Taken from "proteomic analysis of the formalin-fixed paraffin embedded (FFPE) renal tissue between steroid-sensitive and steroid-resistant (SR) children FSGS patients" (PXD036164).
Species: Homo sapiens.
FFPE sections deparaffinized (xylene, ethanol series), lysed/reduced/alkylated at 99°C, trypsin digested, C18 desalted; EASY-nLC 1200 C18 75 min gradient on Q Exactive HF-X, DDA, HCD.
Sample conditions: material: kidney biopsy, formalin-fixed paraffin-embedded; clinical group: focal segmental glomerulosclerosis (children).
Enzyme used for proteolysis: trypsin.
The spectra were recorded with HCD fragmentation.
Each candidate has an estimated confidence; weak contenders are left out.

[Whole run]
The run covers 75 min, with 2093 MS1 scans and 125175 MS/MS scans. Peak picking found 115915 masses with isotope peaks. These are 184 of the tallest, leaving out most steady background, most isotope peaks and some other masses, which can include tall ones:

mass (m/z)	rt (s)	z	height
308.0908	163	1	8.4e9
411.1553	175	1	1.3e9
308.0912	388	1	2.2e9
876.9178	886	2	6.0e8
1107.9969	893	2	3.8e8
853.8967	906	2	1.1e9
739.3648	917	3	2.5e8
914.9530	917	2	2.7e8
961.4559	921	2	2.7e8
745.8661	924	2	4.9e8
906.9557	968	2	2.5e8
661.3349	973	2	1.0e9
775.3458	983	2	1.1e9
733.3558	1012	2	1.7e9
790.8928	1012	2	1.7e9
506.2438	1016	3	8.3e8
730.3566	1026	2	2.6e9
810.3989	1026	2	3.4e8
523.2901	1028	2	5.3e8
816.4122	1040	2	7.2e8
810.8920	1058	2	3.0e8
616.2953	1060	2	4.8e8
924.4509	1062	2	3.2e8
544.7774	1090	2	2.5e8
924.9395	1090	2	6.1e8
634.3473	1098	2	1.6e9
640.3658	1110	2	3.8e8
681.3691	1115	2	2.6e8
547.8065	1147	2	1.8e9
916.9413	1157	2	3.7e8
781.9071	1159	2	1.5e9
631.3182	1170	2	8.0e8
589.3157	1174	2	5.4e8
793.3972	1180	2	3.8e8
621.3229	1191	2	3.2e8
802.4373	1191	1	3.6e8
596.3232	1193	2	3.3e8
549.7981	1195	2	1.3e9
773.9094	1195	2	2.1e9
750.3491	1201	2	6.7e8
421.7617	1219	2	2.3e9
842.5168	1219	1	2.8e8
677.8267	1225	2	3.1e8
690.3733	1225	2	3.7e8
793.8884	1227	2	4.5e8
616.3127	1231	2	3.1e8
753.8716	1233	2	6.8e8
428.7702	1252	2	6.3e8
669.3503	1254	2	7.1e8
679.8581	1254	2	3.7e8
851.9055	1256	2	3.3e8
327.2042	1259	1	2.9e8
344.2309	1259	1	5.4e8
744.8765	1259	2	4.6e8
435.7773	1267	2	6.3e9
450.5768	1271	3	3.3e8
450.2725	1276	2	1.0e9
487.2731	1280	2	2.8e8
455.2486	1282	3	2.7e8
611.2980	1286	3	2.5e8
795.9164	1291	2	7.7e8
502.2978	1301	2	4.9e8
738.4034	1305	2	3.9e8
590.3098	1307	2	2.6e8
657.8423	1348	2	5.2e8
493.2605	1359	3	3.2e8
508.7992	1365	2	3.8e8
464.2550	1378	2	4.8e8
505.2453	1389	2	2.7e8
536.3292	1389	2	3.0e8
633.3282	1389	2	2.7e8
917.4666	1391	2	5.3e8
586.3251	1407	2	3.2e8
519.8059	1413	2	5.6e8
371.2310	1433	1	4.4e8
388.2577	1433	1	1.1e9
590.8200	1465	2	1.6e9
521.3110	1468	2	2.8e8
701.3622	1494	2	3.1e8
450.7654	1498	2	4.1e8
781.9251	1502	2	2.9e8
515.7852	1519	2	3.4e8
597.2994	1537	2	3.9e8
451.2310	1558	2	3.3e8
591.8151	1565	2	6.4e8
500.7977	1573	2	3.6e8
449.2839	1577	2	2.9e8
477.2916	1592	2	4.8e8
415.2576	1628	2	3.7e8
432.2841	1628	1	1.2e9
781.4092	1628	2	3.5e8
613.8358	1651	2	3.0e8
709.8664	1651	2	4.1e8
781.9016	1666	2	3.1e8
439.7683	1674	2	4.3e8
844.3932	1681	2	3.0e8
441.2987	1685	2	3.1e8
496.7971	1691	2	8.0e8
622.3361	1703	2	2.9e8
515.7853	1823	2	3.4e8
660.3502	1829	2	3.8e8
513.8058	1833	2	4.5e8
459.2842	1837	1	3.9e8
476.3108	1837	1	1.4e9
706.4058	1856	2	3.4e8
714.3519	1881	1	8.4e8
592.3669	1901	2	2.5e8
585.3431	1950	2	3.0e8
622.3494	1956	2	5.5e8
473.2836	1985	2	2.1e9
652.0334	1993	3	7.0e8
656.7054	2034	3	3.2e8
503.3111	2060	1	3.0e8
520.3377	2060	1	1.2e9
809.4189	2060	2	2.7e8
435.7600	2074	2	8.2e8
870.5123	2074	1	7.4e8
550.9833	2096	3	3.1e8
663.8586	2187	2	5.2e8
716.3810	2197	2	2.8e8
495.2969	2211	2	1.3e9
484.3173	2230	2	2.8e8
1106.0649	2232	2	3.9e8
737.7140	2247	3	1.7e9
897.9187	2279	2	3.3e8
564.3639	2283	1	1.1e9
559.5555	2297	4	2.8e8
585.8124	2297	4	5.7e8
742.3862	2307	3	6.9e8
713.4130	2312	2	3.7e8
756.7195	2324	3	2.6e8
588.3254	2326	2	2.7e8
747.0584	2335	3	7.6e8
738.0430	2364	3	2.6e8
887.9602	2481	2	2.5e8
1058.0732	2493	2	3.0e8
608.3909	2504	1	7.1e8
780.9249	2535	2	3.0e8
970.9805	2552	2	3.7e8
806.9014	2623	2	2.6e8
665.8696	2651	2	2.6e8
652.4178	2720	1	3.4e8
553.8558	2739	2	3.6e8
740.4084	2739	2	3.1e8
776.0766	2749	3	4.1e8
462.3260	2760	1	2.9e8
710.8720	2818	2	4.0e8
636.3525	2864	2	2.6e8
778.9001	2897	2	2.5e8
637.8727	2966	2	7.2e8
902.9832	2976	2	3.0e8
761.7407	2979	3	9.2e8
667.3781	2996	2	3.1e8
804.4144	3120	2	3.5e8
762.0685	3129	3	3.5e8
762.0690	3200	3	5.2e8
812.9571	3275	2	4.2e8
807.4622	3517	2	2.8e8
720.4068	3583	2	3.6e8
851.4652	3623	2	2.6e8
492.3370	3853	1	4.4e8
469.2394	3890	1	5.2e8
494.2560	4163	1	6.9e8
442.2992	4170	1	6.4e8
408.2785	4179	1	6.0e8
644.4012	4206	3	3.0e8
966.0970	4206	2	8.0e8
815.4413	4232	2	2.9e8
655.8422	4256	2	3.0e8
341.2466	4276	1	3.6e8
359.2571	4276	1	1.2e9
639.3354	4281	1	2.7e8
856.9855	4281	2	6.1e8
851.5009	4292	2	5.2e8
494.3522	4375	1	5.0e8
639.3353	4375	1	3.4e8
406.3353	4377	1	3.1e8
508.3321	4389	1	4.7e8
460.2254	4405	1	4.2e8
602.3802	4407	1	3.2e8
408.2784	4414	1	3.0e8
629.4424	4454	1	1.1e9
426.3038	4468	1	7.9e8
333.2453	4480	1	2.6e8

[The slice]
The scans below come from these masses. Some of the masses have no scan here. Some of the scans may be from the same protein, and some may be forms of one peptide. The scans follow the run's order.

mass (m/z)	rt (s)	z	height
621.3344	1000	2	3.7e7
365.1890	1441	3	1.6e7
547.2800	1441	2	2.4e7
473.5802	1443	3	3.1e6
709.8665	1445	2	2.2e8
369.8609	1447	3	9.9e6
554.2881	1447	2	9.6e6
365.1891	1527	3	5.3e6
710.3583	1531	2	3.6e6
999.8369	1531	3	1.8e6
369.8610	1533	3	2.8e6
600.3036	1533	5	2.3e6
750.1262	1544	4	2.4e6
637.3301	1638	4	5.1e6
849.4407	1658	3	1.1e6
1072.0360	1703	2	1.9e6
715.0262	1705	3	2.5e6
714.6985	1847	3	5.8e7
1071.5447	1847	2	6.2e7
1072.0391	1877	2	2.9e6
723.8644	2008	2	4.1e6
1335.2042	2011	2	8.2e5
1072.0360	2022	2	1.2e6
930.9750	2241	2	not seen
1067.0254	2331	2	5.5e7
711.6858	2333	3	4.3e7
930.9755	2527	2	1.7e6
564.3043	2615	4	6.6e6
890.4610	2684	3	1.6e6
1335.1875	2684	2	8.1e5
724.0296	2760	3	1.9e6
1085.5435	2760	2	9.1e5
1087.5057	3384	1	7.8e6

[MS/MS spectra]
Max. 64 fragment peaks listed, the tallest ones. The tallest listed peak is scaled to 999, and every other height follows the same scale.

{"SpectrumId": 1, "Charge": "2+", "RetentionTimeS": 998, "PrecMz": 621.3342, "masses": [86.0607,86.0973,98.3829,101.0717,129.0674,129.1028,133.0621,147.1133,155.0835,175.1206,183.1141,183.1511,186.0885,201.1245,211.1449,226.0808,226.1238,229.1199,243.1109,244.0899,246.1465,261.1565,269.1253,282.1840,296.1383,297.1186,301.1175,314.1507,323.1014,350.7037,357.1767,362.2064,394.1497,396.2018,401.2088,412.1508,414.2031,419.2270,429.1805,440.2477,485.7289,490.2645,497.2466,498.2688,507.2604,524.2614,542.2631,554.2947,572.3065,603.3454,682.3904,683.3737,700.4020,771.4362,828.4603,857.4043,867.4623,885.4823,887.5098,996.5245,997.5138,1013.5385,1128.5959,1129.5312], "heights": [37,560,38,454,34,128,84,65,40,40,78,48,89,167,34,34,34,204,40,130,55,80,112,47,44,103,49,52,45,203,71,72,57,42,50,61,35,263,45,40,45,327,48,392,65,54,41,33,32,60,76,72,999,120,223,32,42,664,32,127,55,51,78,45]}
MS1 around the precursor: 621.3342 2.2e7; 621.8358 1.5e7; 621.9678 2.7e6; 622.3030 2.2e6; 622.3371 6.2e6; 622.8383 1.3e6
What each peak is:
  147.11 y1
  261.16 y2
  362.21 y3
  419.23 y4
  490.26 y5
  603.35 y6
  700.40 y7
  350.70 y7++
  771.44 y8
  828.46 y9
  885.48 y10
  1013.54 y11
  229.12 b2
  357.18 b3
  414.20 b4
  542.26 b6
  129.10 y1-H2O
  682.39 y7-H2O
  683.37 y7-NH3
  867.46 y10-H2O
  996.52 y11-NH3
  498.27 y11-H2O++
  201.12 a2
  129.07 internal GA
  183.15 internal PL-CO
  186.09 internal QG
  211.14 internal PL
  243.11 internal QGG
  282.18 internal APL
  301.12 internal DQG
  554.29 internal PLAGTN
  86.10 imm. L/I
  101.07 imm. Q
Leading candidate: LDQGGAPLAGTNK 99%

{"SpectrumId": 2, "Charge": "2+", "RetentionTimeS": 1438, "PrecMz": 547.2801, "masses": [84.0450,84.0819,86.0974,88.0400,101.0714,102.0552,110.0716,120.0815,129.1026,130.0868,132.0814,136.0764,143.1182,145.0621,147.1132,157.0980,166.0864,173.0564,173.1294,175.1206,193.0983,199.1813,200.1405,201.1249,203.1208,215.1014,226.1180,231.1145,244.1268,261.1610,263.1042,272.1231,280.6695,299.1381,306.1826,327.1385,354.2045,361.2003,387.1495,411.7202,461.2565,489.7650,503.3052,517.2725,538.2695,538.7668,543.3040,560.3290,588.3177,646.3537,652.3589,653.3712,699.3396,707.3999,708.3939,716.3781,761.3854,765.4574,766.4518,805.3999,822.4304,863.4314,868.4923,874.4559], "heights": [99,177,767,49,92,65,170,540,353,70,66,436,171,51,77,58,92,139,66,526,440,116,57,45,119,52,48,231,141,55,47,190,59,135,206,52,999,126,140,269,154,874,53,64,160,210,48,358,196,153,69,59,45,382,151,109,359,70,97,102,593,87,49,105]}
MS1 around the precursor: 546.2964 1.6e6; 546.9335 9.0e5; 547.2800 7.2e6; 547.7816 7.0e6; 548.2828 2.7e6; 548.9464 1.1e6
What each peak is:
  175.12 y1
  361.20 y2
  503.31 y3
  560.33 y4
  280.67 y4++
  707.40 y5
  354.20 y5++
  822.43 y6
  411.72 y6++
  461.26 y7++
  489.77 y8++
  173.06 b2
  272.12 b3
  387.15 b4
  543.30 y4-NH3
  805.40 y6-NH3
  88.04 a1
  145.06 a2
  244.13 a3
  538.27 parent-H2O++
  538.77 parent-NH3++
  129.10 internal GV-CO
  157.10 internal GV
  200.14 internal GK(+14.02)
  215.10 internal VD
  263.10 internal DF
  120.08 imm. F
Leading candidate: DGVDFGK(+14.02)WR 90%

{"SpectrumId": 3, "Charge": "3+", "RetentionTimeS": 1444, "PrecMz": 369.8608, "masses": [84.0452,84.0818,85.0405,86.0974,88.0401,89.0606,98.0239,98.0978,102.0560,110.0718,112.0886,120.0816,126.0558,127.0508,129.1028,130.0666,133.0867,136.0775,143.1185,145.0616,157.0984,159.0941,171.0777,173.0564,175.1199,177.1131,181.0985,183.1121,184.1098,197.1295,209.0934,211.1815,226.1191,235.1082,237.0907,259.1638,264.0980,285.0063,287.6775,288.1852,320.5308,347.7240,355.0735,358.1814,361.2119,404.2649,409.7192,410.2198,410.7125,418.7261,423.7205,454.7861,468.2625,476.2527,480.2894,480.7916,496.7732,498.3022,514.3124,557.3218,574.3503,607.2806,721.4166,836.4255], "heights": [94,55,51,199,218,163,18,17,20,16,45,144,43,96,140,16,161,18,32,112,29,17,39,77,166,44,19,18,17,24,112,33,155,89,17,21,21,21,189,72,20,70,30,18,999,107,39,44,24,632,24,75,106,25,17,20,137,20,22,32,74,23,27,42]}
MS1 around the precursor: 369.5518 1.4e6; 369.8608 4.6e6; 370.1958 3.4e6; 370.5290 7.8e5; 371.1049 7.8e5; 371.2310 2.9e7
Against scan 2, this peptide measures about 14.01 Da heavier. Recurring here: scan 2's b2 and y1. Shifted by that mass, divided by the ion's charge: scan 2's y4 to 574.35, y4++ to 287.68, y5 to 721.42, y5++ to 361.21, y6++ to 418.73.
What each peak is:
  175.12 y1
  259.16 y3++
  574.35 y4
  287.68 y4++
  721.42 y5
  361.21 y5++
  418.73 y6++
  468.26 y7++
  496.77 y8++
  173.06 b2
  557.32 y4-NH3
  409.72 y6-H2O++
  88.04 a1
  145.06 a2
  129.10 internal GV-CO
  157.10 internal GV
  476.25 internal DFGK(+28.03)
  112.09 imm. R-NH3
  120.08 imm. F
  159.09 imm. W
Leading candidate: DGVDFGK(+28.03)WR 85%

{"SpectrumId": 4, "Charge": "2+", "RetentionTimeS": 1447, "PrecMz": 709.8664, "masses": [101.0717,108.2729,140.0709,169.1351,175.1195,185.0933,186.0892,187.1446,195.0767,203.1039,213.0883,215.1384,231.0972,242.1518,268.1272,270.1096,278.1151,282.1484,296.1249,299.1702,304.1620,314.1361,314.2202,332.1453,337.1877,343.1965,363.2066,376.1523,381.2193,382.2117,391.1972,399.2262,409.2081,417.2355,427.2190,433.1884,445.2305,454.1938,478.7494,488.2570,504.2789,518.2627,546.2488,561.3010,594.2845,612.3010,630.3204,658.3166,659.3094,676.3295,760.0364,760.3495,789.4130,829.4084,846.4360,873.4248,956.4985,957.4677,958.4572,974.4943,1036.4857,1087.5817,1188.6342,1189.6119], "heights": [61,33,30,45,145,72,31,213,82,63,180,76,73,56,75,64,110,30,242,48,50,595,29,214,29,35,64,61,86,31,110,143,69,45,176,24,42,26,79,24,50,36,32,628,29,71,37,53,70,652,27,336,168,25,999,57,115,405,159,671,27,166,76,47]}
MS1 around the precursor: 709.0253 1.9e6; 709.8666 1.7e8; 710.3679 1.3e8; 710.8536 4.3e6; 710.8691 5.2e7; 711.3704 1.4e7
What each peak is:
  175.12 y1
  304.16 y2
  391.20 y3
  504.28 y4
  561.30 y5
  676.33 y6
  789.41 y7
  846.44 y8
  974.49 y9
  1087.58 y10
  1188.63 y11
  231.10 b2
  332.15 b3
  445.23 b4
  658.32 y6-H2O
  659.31 y6-NH3
  829.41 y8-NH3
  957.47 y9-NH3
  478.75 y9-H2O++
  213.09 b2-H2O
  314.14 b3-H2O
  427.22 b4-H2O
  612.30 b6-H2O
  203.10 a2
  417.24 a4
  186.09 internal QG
  187.14 internal TI-CO
  215.14 internal TI
  242.15 internal IQ
  299.17 internal IQG
  343.20 internal TIQ
  399.23 internal LDGL
  101.07 imm. Q
Leading candidate: ETTIQGLDGLSER 99%

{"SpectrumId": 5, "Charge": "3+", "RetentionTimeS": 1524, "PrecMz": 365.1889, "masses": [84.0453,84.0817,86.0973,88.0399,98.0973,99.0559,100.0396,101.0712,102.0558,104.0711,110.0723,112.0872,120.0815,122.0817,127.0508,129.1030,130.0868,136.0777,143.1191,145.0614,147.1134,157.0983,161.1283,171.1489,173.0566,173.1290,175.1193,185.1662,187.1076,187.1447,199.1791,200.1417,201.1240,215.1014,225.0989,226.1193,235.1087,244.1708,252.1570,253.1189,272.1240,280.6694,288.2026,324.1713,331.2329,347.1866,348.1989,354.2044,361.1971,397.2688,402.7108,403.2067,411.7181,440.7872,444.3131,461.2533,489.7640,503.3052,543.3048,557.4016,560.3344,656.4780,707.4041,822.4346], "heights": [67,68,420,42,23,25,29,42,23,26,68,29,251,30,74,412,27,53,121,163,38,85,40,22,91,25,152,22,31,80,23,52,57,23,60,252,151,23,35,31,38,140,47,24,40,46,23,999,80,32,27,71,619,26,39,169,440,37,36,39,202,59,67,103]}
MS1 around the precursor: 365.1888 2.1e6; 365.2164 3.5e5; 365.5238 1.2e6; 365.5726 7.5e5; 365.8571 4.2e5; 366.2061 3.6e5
Same neutral mass as scan 2, in a different charge state. The peaks in common include that scan's y4, y4++, y5, y5++, y6, y6++, y7++ and y8++.
What each peak is:
  175.12 y1
  361.20 y2
  503.31 y3
  252.16 y3++
  560.33 y4
  280.67 y4++
  707.40 y5
  354.20 y5++
  822.43 y6
  411.72 y6++
  461.25 y7++
  489.76 y8++
  173.06 b2
  272.12 b3
  543.30 y4-NH3
  402.71 y6-H2O++
  403.21 y6-NH3++
  88.04 a1
  145.06 a2
  129.10 internal GV-CO
  157.10 internal GV
  187.11 internal VD-CO
  200.14 internal GK(+14.02)
  215.10 internal VD
  112.09 imm. R-NH3
  120.08 imm. F
Leading candidate: DGVDFGK(+14.02)WR 90%

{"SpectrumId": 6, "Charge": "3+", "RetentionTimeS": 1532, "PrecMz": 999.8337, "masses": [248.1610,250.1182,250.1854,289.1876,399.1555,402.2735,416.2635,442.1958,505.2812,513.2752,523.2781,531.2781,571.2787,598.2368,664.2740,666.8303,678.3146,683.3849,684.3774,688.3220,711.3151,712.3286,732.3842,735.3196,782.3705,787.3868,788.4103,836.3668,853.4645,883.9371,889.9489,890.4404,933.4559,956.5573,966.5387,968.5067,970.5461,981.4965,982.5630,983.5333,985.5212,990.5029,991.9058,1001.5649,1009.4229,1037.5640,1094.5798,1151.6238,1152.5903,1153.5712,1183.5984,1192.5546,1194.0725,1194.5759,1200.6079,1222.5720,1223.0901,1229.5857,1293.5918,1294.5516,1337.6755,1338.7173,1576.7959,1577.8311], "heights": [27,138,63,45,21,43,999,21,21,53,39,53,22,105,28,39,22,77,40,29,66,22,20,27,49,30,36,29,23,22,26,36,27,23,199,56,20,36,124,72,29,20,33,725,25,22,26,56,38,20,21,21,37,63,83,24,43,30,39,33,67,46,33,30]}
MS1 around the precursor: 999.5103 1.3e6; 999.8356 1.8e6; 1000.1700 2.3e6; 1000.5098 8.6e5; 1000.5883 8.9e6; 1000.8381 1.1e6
What each peak is:
  248.16 y2
  399.16 y3
  664.27 y6
  735.32 y7
  836.37 y8
  711.32 y13++
  688.32 b6
  787.39 b7
  1192.55 b10
  1576.80 b14
  666.83 b12-H2O++
Leading candidate: ALNDHHVYLEGTLLKPNM(+15.99)VTAGHAC(+47.98)TK 30%; else ALNDHHVYLEGTLLKP(+15.99)NMVTAGHAC(+47.98)TK 5%
These differ only in where the modification sits.

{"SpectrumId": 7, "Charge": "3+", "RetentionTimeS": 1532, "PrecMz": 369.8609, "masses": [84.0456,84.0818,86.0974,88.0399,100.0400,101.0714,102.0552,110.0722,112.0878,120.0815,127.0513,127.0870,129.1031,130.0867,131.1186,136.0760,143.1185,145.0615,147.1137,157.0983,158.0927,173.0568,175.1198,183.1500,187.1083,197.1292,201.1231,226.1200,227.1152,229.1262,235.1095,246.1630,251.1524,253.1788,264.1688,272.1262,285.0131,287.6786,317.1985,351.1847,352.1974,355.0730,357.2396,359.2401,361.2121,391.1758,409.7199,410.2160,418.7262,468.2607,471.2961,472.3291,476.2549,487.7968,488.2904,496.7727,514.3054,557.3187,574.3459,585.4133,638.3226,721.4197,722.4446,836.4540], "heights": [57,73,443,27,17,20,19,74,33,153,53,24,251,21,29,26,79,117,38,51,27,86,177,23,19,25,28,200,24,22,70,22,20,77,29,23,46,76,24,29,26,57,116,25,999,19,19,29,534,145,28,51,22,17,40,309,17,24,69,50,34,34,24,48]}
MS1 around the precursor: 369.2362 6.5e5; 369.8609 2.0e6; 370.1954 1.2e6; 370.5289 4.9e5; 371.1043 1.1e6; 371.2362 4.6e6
The same precursor as scan 3. Shared peaks include scan 3's y1, y4, y4++, y5, y5++, y6++, y7++ and y8++.
What each peak is:
  175.12 y1
  574.35 y4
  287.68 y4++
  721.42 y5
  361.21 y5++
  836.45 y6
  418.73 y6++
  468.26 y7++
  496.77 y8++
  173.06 b2
  272.13 b3
  158.09 y1-NH3
  557.32 y4-NH3
  409.72 y6-H2O++
  410.22 y6-NH3++
  88.04 a1
  145.06 a2
  129.10 internal GV-CO
  157.10 internal GV
  476.25 internal DFGK(+28.03)
  112.09 imm. R-NH3
  120.08 imm. F
Leading candidate: DGVDFGK(+28.03)WR 85%

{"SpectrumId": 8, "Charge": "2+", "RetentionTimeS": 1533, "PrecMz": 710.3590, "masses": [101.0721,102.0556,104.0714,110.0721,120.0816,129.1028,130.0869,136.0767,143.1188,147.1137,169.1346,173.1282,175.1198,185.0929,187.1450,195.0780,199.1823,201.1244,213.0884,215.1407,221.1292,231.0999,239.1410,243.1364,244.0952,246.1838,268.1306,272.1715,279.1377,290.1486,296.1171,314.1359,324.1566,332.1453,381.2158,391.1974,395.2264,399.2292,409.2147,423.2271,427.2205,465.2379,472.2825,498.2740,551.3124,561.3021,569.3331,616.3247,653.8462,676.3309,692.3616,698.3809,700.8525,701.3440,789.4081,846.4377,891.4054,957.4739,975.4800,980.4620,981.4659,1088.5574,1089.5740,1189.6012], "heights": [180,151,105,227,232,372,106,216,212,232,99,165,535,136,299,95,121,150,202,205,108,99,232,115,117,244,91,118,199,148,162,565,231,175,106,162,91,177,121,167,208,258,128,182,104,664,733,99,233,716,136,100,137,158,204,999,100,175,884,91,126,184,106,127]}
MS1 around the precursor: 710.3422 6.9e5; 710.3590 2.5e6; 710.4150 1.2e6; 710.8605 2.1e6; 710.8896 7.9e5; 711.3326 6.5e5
Against scan 4, the neutral mass is about 0.99 Da heavier. Shared peaks include scan 4's b2, b3, y1, y3, y5, y6, y7 and y8. Moved by the same mass: scan 4's y9 to 975.48, y10 to 1088.56, y11 to 1189.60.
What each peak is:
  175.12 y1
  391.20 y3
  561.30 y5
  676.33 y6
  789.41 y7
  846.44 y8
  975.48 y9
  1088.56 y10
  1189.60 y11
  231.10 b2
  332.15 b3
  957.47 y9-H2O
  213.09 b2-H2O
  314.14 b3-H2O
  427.22 b4-H2O
  102.06 a1
  701.34 parent-H2O++
  173.13 internal LS-CO
  187.15 internal TI-CO
  201.12 internal LS
  215.14 internal TI
  243.14 internal IQ(+0.98)
  399.23 internal LDGL
Leading candidate: ETTIQ(+0.98)GLDGLSER 99%

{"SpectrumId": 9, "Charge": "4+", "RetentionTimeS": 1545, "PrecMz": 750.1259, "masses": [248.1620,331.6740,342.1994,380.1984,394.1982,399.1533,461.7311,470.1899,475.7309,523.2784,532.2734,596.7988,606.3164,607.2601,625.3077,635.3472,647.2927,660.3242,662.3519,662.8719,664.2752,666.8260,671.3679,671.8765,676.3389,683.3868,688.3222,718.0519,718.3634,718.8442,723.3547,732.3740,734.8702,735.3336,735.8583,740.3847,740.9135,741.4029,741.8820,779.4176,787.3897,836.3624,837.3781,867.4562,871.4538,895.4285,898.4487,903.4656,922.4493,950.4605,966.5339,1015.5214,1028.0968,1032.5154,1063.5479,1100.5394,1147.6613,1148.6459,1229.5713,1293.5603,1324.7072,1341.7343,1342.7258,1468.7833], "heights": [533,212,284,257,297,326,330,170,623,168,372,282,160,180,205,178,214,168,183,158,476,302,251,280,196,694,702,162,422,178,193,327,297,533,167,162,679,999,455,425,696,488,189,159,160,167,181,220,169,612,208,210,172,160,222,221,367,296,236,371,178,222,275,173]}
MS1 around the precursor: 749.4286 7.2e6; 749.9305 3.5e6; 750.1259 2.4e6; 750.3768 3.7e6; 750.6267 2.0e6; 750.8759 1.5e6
What each peak is:
  248.16 y2
  399.15 y3
  470.19 y4
  607.26 y5
  664.28 y6
  836.36 y8
  1293.56 y12
  647.29 y12++
  903.47 y17++
  688.32 b6
  787.39 b7
  394.20 b7++
  950.46 b8
  475.73 b8++
  1063.55 b9
  532.27 b9++
  596.80 b10++
  625.31 b11++
  732.37 b13++
  1229.57 y12-CH4SO
  871.45 y17-CH4SO++
  1015.52 y19-H2O++
  666.83 b12-H2O++
  660.32 a6
Leading candidate: ALNDHHVYLEGTLLKPNM(+15.99)VTAGHAC(+47.98)TK 75%; else ALNDHHVYLEGTLLKP(+15.99)NMVTAGHAC(+47.98)TK 15%
These differ only in where the modification sits.

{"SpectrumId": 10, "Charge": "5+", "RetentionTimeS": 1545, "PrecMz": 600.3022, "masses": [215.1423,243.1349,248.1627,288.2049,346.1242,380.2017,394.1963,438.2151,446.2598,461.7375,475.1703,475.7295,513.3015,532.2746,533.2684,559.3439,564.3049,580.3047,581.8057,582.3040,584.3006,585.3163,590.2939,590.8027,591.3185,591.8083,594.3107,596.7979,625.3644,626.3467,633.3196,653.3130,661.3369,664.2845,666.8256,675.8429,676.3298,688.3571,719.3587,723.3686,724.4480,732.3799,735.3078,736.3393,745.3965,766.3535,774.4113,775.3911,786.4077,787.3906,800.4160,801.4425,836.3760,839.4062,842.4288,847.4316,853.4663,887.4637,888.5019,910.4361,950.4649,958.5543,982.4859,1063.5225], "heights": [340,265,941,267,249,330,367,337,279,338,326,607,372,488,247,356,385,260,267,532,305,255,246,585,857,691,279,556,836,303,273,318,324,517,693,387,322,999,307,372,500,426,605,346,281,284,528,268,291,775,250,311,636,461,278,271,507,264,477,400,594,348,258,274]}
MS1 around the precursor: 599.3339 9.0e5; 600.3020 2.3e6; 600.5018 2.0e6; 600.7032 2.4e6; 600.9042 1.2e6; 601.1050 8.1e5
What each peak is:
  248.16 y2
  664.28 y6
  735.31 y7
  836.38 y8
  787.39 b7
  394.20 b7++
  950.46 b8
  475.73 b8++
  1063.52 b9
  532.27 b9++
  596.80 b10++
  675.84 b12++
  732.38 b13++
  688.36 b18+++
  666.83 b12-H2O++
  723.37 b13-H2O++
Leading candidate: ALNDHHVYLEGTLLKPNM(+15.99)VTAGHAC(+47.98)TK 30%; else ALNDHHVYLEGTLLKP(+15.99)NMVTAGHAC(+47.98)TK 5%
These differ only in where the modification sits.

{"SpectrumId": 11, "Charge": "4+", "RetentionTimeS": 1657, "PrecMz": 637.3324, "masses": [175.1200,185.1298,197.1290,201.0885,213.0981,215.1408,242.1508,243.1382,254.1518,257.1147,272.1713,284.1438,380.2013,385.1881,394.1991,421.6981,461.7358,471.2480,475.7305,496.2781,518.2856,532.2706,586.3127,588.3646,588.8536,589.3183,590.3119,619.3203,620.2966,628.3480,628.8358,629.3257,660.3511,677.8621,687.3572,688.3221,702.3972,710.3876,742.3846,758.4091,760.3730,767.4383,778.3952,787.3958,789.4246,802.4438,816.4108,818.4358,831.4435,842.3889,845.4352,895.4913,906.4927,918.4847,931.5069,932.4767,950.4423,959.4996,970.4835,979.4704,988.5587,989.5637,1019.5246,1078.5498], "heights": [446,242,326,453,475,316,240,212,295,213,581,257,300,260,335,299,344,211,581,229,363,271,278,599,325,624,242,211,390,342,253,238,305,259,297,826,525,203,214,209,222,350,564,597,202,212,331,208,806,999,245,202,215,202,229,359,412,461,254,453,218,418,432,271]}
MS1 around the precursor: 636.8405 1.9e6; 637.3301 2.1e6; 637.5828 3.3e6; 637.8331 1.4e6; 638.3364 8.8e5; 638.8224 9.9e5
What each peak is:
  213.10 y2
  385.19 y4
  842.39 y8
  421.70 y8++
  970.48 y9
  677.86 y13++
  742.38 y14++
  185.13 b2
  688.32 b6
  787.40 b7
  394.20 b7++
  950.44 b8
  475.73 b8++
  532.27 b9++
  590.31 y11-NH3++
  710.39 y14-CH4SO++
Leading candidate: ALNDHHVYLEGTLLKPNM(+15.99)VTAGH 75%; else ALNDHHVYLEGTLLKP(+15.99)NMVTAGH 15%
These differ only in where the modification sits.

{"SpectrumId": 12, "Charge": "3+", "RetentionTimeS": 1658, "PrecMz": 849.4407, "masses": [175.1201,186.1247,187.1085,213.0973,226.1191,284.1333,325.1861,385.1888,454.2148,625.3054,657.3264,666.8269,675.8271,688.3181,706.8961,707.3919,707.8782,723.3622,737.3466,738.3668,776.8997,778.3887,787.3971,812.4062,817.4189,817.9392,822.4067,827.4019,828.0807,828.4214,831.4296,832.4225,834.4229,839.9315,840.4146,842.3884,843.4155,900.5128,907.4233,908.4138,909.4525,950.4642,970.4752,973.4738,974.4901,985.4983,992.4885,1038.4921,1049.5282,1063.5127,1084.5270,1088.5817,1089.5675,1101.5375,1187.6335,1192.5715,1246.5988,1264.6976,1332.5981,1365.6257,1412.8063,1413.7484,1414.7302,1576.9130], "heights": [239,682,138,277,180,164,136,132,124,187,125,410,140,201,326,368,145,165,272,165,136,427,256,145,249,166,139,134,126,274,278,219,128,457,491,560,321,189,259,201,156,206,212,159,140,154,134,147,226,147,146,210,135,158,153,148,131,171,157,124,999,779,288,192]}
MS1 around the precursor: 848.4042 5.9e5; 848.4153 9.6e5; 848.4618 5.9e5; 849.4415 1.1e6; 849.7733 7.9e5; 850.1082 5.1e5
What each peak is:
  213.10 y2
  284.13 y3
  385.19 y4
  842.39 y8
  970.48 y9
  688.32 b6
  787.40 b7
  950.46 b8
  1063.51 b9
  1192.57 b10
  625.31 b11++
  675.83 b12++
  778.39 y8-CH4SO
  666.83 b12-H2O++
  723.36 b13-H2O++
  843.42 parent-H2O+++
Leading candidate: ALNDHHVYLEGTLLKPNM(+15.99)VTAGH 85%; else ALNDHHVYLEGTLLKP(+15.99)NMVTAGH 15%
These differ only in where the modification sits.

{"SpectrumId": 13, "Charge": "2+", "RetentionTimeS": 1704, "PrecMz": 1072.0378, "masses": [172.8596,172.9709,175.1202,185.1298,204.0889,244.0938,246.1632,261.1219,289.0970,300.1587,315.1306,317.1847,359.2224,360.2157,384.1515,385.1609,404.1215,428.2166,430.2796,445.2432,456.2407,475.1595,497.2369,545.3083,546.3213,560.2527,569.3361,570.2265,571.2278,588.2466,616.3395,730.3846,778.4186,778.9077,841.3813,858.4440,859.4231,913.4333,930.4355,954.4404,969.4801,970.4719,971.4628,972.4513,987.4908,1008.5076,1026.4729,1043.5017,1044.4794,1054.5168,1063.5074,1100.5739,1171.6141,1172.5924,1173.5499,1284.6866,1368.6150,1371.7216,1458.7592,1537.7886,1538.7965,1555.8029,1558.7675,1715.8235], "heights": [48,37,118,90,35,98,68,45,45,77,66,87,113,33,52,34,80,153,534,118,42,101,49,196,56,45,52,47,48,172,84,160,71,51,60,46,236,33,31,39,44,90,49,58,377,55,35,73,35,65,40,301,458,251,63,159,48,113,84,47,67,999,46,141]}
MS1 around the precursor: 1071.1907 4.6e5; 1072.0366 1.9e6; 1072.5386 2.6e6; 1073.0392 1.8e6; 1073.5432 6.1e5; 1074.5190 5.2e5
What each peak is:
  175.12 y1
  430.28 y4
  545.31 y5
  616.34 y6
  730.38 y7
  859.42 y8
  987.49 y9
  1100.57 y10
  1171.61 y11
  1284.69 y12
  1371.72 y13
  1458.76 y14
  1555.80 y15
  778.42 y15++
  1715.82 y16
  185.13 b2
  300.16 b3
  428.22 b4
  588.25 b5
  972.45 b9
  1043.50 b10
  969.48 y9-H2O
  970.47 y9-NH3
  1537.79 y15-H2O
  1538.80 y15-NH3
  971.46 y18-NH3++
  571.23 b5-NH3
  954.44 b9-H2O
  1026.47 b10-NH3
  560.25 a5
  1063.51 parent-NH3++
  244.09 internal DQ
  289.10 internal QC(+57.02)
  315.13 internal ADQ
  475.16 internal ADQC(+57.02)
  569.34 internal PSSLAI
Leading candidate: IADQC(+57.02)PSSLAIQENAN(+0.98)ALAR 99%

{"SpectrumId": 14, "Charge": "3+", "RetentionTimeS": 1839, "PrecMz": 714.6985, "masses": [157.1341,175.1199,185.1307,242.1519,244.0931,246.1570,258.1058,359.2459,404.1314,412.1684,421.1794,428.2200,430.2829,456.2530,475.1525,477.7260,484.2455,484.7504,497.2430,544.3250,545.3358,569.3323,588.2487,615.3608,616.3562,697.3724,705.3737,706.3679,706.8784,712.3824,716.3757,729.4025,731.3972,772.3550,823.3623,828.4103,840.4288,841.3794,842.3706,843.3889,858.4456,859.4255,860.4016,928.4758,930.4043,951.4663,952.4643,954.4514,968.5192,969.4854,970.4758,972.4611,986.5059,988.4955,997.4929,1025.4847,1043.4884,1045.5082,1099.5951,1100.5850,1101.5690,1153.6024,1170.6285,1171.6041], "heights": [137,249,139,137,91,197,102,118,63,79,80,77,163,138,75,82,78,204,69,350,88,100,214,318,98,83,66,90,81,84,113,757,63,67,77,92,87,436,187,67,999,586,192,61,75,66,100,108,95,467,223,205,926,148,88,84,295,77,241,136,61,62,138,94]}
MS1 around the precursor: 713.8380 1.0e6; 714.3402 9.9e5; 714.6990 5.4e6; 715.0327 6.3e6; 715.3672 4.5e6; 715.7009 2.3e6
Relative to scan 13, this peptide measures about 0.99 Da lighter. Shared peaks include scan 13's b2, b4, b5, b9, b10, y1 and y4. Shifted by that mass: that scan's y5 to 544.33, y6 to 615.36, y7 to 729.40, y8 to 858.45, y9 to 986.51.
What each peak is:
  175.12 y1
  246.16 y2
  359.25 y3
  430.28 y4
  544.33 y5
  615.36 y6
  729.40 y7
  858.45 y8
  986.51 y9
  1099.60 y10
  1170.63 y11
  185.13 b2
  428.22 b4
  588.25 b5
  972.46 b9
  1043.49 b10
  712.38 y7-NH3
  840.43 y8-H2O
  969.49 y9-NH3
  484.75 y9-H2O++
  1153.60 y11-NH3
  970.48 y18-H2O++
  954.45 b9-H2O
  1025.48 b10-H2O
  157.13 a2
  242.15 internal IQ
  244.09 internal DQ
  569.33 internal PSSLAI
Leading candidate: IADQC(+57.02)PSSLAIQENANALAR 99%

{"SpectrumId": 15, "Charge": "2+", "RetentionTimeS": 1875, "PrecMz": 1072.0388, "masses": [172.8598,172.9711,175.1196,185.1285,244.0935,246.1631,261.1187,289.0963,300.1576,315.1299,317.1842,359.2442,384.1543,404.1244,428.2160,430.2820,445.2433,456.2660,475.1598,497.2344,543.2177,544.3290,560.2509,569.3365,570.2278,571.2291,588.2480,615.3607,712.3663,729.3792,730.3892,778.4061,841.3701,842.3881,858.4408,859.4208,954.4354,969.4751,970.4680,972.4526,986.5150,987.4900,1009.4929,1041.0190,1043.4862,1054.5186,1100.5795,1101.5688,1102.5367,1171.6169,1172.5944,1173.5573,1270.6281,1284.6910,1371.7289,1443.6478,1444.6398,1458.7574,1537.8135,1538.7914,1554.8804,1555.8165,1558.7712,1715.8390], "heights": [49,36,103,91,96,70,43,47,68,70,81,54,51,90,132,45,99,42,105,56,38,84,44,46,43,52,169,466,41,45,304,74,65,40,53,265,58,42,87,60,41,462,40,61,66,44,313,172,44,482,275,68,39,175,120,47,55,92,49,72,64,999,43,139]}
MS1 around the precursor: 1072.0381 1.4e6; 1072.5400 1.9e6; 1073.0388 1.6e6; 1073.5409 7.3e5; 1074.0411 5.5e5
The same precursor as scan 13, but 3 min later. A modification may sit on another residue here, which would move the fragments between the two sites. Shared peaks include scan 13's y10, y11, y12, y13, y14, y15, y15++ and y16.
What each peak is:
  175.12 y1
  359.24 y3
  430.28 y4
  544.33 y5
  615.36 y6
  730.39 y7
  859.42 y8
  987.49 y9
  1100.58 y10
  1171.62 y11
  1284.69 y12
  1371.73 y13
  1458.76 y14
  1555.82 y15
  778.41 y15++
  1715.84 y16
  858.44 y16++
  185.13 b2
  300.16 b3
  428.22 b4
  588.25 b5
  972.45 b9
  1043.49 b10
  969.48 y9-H2O
  970.47 y9-NH3
  1537.81 y15-H2O
  1538.79 y15-NH3
  570.23 b5-H2O
  571.23 b5-NH3
  841.37 b8-H2O
  954.44 b9-H2O
  560.25 a5
  244.09 internal DQ
  289.10 internal QC(+57.02)
  315.13 internal ADQ
  404.12 internal DQC(+57.02)
  475.16 internal ADQC(+57.02)
  569.34 internal PSSLAI
Leading candidate: IADQC(+57.02)PSSLAIQEN(+0.98)ANALAR 99%

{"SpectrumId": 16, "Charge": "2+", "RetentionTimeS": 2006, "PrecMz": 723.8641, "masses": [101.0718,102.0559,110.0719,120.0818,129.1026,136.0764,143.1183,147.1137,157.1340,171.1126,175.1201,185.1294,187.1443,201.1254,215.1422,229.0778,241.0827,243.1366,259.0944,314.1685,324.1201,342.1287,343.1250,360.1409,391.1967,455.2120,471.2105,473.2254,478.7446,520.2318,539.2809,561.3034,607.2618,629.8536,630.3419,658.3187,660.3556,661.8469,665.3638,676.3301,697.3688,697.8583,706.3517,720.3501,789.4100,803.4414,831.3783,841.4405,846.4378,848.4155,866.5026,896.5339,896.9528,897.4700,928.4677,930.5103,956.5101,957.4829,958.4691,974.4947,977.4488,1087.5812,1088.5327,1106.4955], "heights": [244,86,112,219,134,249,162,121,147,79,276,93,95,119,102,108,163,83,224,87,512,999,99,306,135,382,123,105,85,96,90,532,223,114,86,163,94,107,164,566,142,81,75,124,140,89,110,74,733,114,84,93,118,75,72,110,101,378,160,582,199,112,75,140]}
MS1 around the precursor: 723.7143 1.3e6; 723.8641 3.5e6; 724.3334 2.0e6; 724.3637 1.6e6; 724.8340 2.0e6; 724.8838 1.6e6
Against scan 4, the neutral mass is about 28.00 Da heavier. The peaks in common include that scan's y1, y3, y5, y6, y7, y8, y9 and y10. Moved by the same mass: that scan's b2 to 259.09, b3 to 360.14, b4 to 473.23.
What each peak is:
  175.12 y1
  391.20 y3
  561.30 y5
  676.33 y6
  789.41 y7
  846.44 y8
  974.49 y9
  1087.58 y10
  259.09 b2
  360.14 b3
  473.23 b4
  658.32 y6-H2O
  478.74 y9-H2O++
  241.08 b2-H2O
  342.13 b3-H2O
  455.21 b4-H2O
  143.12 internal GL-CO
  171.11 internal GL
  187.14 internal TI-CO
  201.13 internal LS
  215.14 internal TI
  101.07 imm. Q
  102.06 imm. E
Leading candidate: (+27.99)-ETTIQGLDGLSER 85%

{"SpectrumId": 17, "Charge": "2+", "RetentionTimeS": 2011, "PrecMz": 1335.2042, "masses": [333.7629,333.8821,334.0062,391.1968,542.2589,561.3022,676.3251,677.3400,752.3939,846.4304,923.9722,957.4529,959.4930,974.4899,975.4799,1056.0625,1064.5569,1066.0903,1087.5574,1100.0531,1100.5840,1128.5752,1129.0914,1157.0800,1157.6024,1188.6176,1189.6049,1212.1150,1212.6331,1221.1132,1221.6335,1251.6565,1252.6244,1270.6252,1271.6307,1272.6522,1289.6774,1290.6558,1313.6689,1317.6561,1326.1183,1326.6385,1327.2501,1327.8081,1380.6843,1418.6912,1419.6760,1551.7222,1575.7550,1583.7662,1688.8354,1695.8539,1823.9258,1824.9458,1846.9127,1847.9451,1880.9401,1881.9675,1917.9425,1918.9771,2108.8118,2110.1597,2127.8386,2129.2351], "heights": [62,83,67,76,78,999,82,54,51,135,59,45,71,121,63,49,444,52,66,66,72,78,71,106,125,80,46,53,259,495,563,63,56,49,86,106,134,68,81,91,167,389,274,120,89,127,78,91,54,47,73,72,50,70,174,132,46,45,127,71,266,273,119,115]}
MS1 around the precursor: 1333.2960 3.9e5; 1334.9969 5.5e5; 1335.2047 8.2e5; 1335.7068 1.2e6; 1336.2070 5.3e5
Relative to scan 4, the neutral mass is about 1250.68 Da heavier. The peaks in common include scan 4's y3, y5, y6, y8, y9, y10 and y11.
What each peak is:
  391.20 y3
  561.30 y5
  676.33 y6
  846.43 y8
  974.49 y9
  1087.56 y10
  1188.62 y11
  1289.68 y12
  1418.69 y13
  1846.91 y17
  923.97 y17++
  1917.94 y18
  959.49 y18++
  1064.56 y20++
  1128.58 y22++
  1157.08 y23++
  1221.11 y24++
  542.26 b6
  752.39 b8
  1251.66 b13
  1380.68 b14
  1695.85 b17
  1823.93 b18
  1880.94 b19
  957.45 y9-NH3
  1271.63 y12-H2O
  1272.65 y12-NH3
  1056.06 y20-NH3++
  1212.12 y24-H2O++
  1212.63 y24-NH3++
Leading candidate: LDQGGAPLAGTNK(+28.03)ETTIQGLDGLSER 85%

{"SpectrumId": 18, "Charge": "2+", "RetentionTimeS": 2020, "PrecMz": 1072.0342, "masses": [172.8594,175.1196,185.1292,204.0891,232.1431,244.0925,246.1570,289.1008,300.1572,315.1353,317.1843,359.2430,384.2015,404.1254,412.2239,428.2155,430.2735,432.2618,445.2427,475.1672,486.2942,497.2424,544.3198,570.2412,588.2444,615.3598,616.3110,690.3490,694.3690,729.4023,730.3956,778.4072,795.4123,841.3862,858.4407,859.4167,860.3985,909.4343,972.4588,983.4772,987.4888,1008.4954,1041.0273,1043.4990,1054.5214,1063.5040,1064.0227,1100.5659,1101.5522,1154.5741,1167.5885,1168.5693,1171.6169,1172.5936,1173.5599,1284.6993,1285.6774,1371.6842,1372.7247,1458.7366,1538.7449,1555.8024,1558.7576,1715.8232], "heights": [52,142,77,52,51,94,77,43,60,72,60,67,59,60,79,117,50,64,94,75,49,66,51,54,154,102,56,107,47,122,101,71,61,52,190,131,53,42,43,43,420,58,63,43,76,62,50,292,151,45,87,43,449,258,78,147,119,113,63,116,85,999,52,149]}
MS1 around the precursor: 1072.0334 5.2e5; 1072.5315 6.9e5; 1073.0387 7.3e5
Same precursor as scan 13, but 5 min later. A modification may sit on another residue here, which would move the fragments between the two sites. Recurring here: that scan's y9, y10, y11, y12, y14, y15, y15++ and y16.
What each peak is:
  175.12 y1
  246.16 y2
  359.24 y3
  430.27 y4
  544.32 y5
  615.36 y6
  729.40 y7
  858.44 y8
  987.49 y9
  1100.57 y10
  1171.62 y11
  1284.70 y12
  1458.74 y14
  1555.80 y15
  778.41 y15++
  1715.82 y16
  185.13 b2
  300.16 b3
  428.22 b4
  588.24 b5
  972.46 b9
  1043.50 b10
  1154.57 y11-NH3
  570.24 b5-H2O
  1063.50 parent-NH3++
  244.09 internal DQ
  404.13 internal DQC(+57.02)
Leading candidate: IADQC(+57.02)PSSLAIQ(+0.98)ENANALAR 80%; else IADQC(+57.02)PSSLAIQEN(+0.98)ANALAR 15%
These differ only in where the modification sits.

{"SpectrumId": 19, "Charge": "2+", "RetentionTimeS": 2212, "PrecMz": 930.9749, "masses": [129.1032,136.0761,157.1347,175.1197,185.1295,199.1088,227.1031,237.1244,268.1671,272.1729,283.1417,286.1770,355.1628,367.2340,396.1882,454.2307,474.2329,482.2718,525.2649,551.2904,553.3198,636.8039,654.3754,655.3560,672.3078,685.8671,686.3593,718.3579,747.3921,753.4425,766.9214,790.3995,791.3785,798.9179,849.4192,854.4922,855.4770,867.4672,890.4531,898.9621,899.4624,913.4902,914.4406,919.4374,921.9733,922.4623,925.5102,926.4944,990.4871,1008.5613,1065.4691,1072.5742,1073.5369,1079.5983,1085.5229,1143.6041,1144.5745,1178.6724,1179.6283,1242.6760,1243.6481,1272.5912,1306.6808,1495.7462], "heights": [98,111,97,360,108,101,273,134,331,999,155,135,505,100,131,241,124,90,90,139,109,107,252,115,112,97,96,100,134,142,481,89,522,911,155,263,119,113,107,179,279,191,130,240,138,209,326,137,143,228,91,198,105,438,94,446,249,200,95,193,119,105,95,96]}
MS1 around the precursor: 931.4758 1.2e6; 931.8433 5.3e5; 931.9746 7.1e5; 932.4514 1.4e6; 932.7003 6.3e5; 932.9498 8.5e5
What each peak is:
  175.12 y1
  553.32 y4
  654.38 y5
  753.44 y6
  854.49 y7
  925.51 y8
  1072.57 y9
  1143.60 y10
  1242.68 y11
  685.87 y12++
  798.92 y14++
  718.36 b6
  1008.56 y9-CH4SO
  1079.60 y10-CH4SO
  1178.67 y11-CH4SO
  766.92 y14-CH4SO++
  790.40 y14-NH3++
  237.12 a2
  921.97 parent-H2O++
  922.46 parent-NH3++
  268.17 internal TAL-H2O
  286.18 internal TAL
  355.16 internal PEQ
  454.23 internal PEQV
  672.31 internal PEQVAM(+15.99)
  136.08 imm. Y
Leading candidate: YTPEQVAM(+15.99)ATVTALH(+57.02)R 70%

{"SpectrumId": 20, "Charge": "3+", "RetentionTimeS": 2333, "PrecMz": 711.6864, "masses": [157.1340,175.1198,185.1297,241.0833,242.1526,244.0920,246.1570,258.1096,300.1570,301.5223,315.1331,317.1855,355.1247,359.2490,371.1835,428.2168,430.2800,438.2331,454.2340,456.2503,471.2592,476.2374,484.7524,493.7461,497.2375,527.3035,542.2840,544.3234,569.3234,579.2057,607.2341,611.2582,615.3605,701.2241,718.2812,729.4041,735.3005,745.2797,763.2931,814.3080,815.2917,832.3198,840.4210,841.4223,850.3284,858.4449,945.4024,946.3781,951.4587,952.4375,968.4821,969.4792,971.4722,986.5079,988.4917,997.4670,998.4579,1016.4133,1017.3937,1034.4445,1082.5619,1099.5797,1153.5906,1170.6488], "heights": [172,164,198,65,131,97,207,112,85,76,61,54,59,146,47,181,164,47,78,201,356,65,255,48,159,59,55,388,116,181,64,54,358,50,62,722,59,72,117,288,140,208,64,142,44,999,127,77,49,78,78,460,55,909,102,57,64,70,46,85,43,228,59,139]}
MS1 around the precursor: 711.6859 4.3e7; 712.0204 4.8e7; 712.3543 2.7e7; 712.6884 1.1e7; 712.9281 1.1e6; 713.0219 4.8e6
Against scan 14, this peptide measures about 9.04 Da lighter. Recurring here: scan 14's y2, y4, y5, y6, y7, y8, y9 and y10. Moved by the same mass: scan 14's b5 to 579.21, b10 to 1034.44.
What each peak is:
  175.12 y1
  246.16 y2
  430.28 y4
  544.32 y5
  615.36 y6
  729.40 y7
  858.44 y8
  986.51 y9
  1099.58 y10
  185.13 b2
  300.16 b3
  428.22 b4
  579.21 b5
  763.29 b7
  850.33 b8
  1034.44 b10
  527.30 y5-NH3
  841.42 y8-NH3
  969.48 y9-NH3
  484.75 y9-H2O++
  1082.56 y10-NH3
  1153.59 y11-NH3
  745.28 b7-H2O
  832.32 b8-H2O
  945.40 b9-H2O
  946.38 b9-NH3
  157.13 a2
  735.30 a7
  242.15 internal IQ
  244.09 internal DQ
  258.11 internal QE
  315.13 internal ADQ
  456.25 internal PSSLA
Leading candidate: IADQC(+47.98)PSSLAIQENANALAR 90%

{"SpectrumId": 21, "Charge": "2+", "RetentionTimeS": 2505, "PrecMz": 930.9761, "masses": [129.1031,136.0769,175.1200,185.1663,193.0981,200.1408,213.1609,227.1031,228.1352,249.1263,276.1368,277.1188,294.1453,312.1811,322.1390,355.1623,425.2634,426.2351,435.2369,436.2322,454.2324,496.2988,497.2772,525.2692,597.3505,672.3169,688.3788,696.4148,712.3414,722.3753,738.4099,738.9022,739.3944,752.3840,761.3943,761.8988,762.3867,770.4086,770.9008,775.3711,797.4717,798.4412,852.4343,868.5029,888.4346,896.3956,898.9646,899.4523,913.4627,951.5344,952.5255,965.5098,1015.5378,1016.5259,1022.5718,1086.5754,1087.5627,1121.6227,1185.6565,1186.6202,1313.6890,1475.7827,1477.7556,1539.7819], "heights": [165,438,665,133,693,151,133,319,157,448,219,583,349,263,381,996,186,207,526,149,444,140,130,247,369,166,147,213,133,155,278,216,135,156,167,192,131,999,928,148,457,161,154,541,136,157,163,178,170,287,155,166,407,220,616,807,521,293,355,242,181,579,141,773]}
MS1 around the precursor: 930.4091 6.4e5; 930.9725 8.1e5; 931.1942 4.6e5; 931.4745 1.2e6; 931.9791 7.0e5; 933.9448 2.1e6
What each peak is:
  175.12 y1
  312.18 y2
  425.26 y3
  496.30 y4
  597.35 y5
  696.41 y6
  797.47 y7
  868.50 y8
  1015.54 y9
  1086.58 y10
  1185.66 y11
  1313.69 y12
  1539.78 y14
  770.41 y14++
  322.14 b2
  775.37 b6
  426.24 y8-NH3++
  951.53 y9-CH4SO
  1022.57 y10-CH4SO
  761.39 y14-H2O++
  761.90 y14-NH3++
  193.10 a1
  294.15 a2
  200.14 internal QV-CO
  227.10 internal PE
  228.14 internal QV
  355.16 internal PEQ
  454.23 internal PEQV
  525.27 internal PEQVA
  136.08 imm. Y
Leading candidate: (+57.02)-YTPEQVAM(+15.99)ATVTALHR 70%

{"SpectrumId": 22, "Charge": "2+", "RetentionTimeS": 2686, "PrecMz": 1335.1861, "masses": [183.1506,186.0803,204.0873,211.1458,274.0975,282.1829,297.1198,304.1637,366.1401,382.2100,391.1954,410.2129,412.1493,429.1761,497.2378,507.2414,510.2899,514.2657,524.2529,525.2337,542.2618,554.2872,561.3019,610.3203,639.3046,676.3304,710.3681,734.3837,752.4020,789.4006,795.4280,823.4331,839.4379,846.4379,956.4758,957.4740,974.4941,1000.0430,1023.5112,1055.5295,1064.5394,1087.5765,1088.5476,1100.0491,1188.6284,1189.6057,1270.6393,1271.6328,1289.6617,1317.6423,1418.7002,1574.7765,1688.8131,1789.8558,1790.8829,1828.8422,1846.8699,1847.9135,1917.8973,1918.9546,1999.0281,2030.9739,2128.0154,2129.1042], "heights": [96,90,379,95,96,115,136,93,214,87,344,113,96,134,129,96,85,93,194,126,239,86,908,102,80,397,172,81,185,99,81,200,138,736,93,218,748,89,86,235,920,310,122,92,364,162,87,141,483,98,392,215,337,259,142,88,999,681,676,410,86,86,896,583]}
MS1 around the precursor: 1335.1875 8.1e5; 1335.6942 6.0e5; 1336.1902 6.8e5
Compared with scan 16, this peptide measures about 1222.64 Da heavier. The peaks in common include that scan's y3, y5, y6, y7, y8, y9 and y10.
What each peak is:
  304.16 y2
  391.20 y3
  561.30 y5
  676.33 y6
  789.40 y7
  846.44 y8
  974.49 y9
  1087.58 y10
  1188.63 y11
  1289.66 y12
  1418.70 y13
  1574.78 y14
  1688.81 y15
  1064.54 y20++
  1100.05 y21++
  542.26 b6
  639.30 b7
  752.40 b8
  823.43 b9
  956.48 y9-H2O
  957.47 y9-NH3
  1055.53 y20-H2O++
  524.25 b6-H2O
  525.23 b6-NH3
  734.38 b8-H2O
  839.44 b17-H2O++
  514.27 a6
  183.15 internal PL-CO
  211.15 internal PL
  282.18 internal APL
Leading candidate: LDQGGAPLAGTNK(+27.99)ETTIQGLDGLSER 90%

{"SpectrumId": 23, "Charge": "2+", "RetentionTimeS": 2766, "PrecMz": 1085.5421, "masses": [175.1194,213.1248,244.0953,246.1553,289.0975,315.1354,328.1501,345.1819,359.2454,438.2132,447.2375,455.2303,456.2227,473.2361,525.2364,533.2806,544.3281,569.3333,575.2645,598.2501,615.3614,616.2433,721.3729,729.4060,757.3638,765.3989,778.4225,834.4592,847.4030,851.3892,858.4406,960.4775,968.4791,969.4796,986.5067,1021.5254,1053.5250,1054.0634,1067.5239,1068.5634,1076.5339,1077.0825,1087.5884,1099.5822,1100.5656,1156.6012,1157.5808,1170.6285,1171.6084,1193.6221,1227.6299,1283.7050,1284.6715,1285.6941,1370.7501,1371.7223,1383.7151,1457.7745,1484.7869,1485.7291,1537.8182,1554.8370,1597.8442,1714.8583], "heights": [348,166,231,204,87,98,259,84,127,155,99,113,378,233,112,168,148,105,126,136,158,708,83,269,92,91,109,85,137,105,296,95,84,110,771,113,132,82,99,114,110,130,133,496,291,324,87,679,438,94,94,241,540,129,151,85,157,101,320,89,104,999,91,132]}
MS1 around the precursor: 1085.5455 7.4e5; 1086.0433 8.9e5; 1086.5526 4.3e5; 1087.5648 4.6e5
Against scan 14, the neutral mass is about 28.00 Da heavier. Shared peaks include scan 14's y3, y5, y6, y7, y8, y9, y10 and y11. Moved by the same mass: scan 14's b2 to 213.12, b5 to 616.24.
What each peak is:
  175.12 y1
  246.16 y2
  359.25 y3
  544.33 y5
  615.36 y6
  729.41 y7
  858.44 y8
  986.51 y9
  1099.58 y10
  1170.63 y11
  1283.71 y12
  1370.75 y13
  1457.77 y14
  1554.84 y15
  1714.86 y16
  213.12 b2
  328.15 b3
  616.24 b5
  968.48 y9-H2O
  969.48 y9-NH3
  1537.82 y15-NH3
  1076.53 parent-H2O++
  244.10 internal DQ
  289.10 internal QC(+57.02)
  569.33 internal PSSLAI
Leading candidate: (+27.99)-IADQC(+57.02)PSSLAIQENANALAR 85%

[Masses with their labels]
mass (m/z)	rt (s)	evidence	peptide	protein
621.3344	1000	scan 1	LDQGGAPLAGTNK	ALDOB
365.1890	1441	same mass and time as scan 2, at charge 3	DGVDFGK(+14.02)WR	ALDOB
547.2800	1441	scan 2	DGVDFGK(+14.02)WR	ALDOB
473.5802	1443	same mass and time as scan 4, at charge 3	ETTIQGLDGLSER	ALDOB
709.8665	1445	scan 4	ETTIQGLDGLSER	ALDOB
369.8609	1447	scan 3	DGVDFGK(+28.03)WR	ALDOB
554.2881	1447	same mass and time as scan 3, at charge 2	DGVDFGK(+28.03)WR	ALDOB
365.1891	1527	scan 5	DGVDFGK(+14.02)WR	ALDOB
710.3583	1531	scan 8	ETTIQ(+0.98)GLDGLSER	ALDOB
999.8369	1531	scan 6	ALNDHHVYLEGTLLKPNM(+15.99)VTAGHAC(+47.98)TK (only a guess)	ALDOB, if the peptide is right
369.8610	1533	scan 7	DGVDFGK(+28.03)WR	ALDOB
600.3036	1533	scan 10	ALNDHHVYLEGTLLKPNM(+15.99)VTAGHAC(+47.98)TK (only a guess)	ALDOB, if the peptide is right
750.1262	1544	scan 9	ALNDHHVYLEGTLLKPNM(+15.99)VTAGHAC(+47.98)TK (site uncertain)	ALDOB
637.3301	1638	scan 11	ALNDHHVYLEGTLLKPNM(+15.99)VTAGH (site uncertain)	ALDOB
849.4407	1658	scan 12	ALNDHHVYLEGTLLKPNM(+15.99)VTAGH (site uncertain)	ALDOB
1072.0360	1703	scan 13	IADQC(+57.02)PSSLAIQENAN(+0.98)ALAR	ALDOB
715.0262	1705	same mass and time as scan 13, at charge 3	IADQC(+57.02)PSSLAIQENAN(+0.98)ALAR	ALDOB
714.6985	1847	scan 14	IADQC(+57.02)PSSLAIQENANALAR	ALDOB
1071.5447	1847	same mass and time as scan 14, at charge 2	IADQC(+57.02)PSSLAIQENANALAR	ALDOB
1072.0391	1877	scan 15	IADQC(+57.02)PSSLAIQEN(+0.98)ANALAR	ALDOB
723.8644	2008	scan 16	(+27.99)-ETTIQGLDGLSER	ALDOB
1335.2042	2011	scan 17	LDQGGAPLAGTNK(+28.03)ETTIQGLDGLSER	ALDOB
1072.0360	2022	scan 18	IADQC(+57.02)PSSLAIQ(+0.98)ENANALAR (site uncertain)	ALDOB
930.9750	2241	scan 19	YTPEQVAM(+15.99)ATVTALH(+57.02)R (uncertain)	ALDOB, if the peptide is right
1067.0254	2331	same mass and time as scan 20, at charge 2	IADQC(+47.98)PSSLAIQENANALAR	ALDOB
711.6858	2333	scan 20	IADQC(+47.98)PSSLAIQENANALAR	ALDOB
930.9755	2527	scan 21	(+57.02)-YTPEQVAM(+15.99)ATVTALHR (uncertain)	ALDOB, if the peptide is right
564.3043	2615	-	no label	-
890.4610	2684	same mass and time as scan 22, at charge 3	LDQGGAPLAGTNK(+27.99)ETTIQGLDGLSER	ALDOB
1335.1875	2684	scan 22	LDQGGAPLAGTNK(+27.99)ETTIQGLDGLSER	ALDOB
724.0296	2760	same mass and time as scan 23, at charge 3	(+27.99)-IADQC(+57.02)PSSLAIQENANALAR	ALDOB
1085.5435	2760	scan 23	(+27.99)-IADQC(+57.02)PSSLAIQENANALAR	ALDOB
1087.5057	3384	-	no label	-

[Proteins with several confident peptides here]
- Scans 1, 2, 3, 4, 5, 7, 8, 9, 11, 12, 13, 14, 15, 16, 17, 18, 20, 22 and 23: 7 peptides of Fructose-bisphosphate aldolase B (ALDOB, P05062). These scans cover residues 109-134, 141-149, 154-173 and 216-242 of its 364 residues. Scans 6, 10, 19 and 21 may belong here too.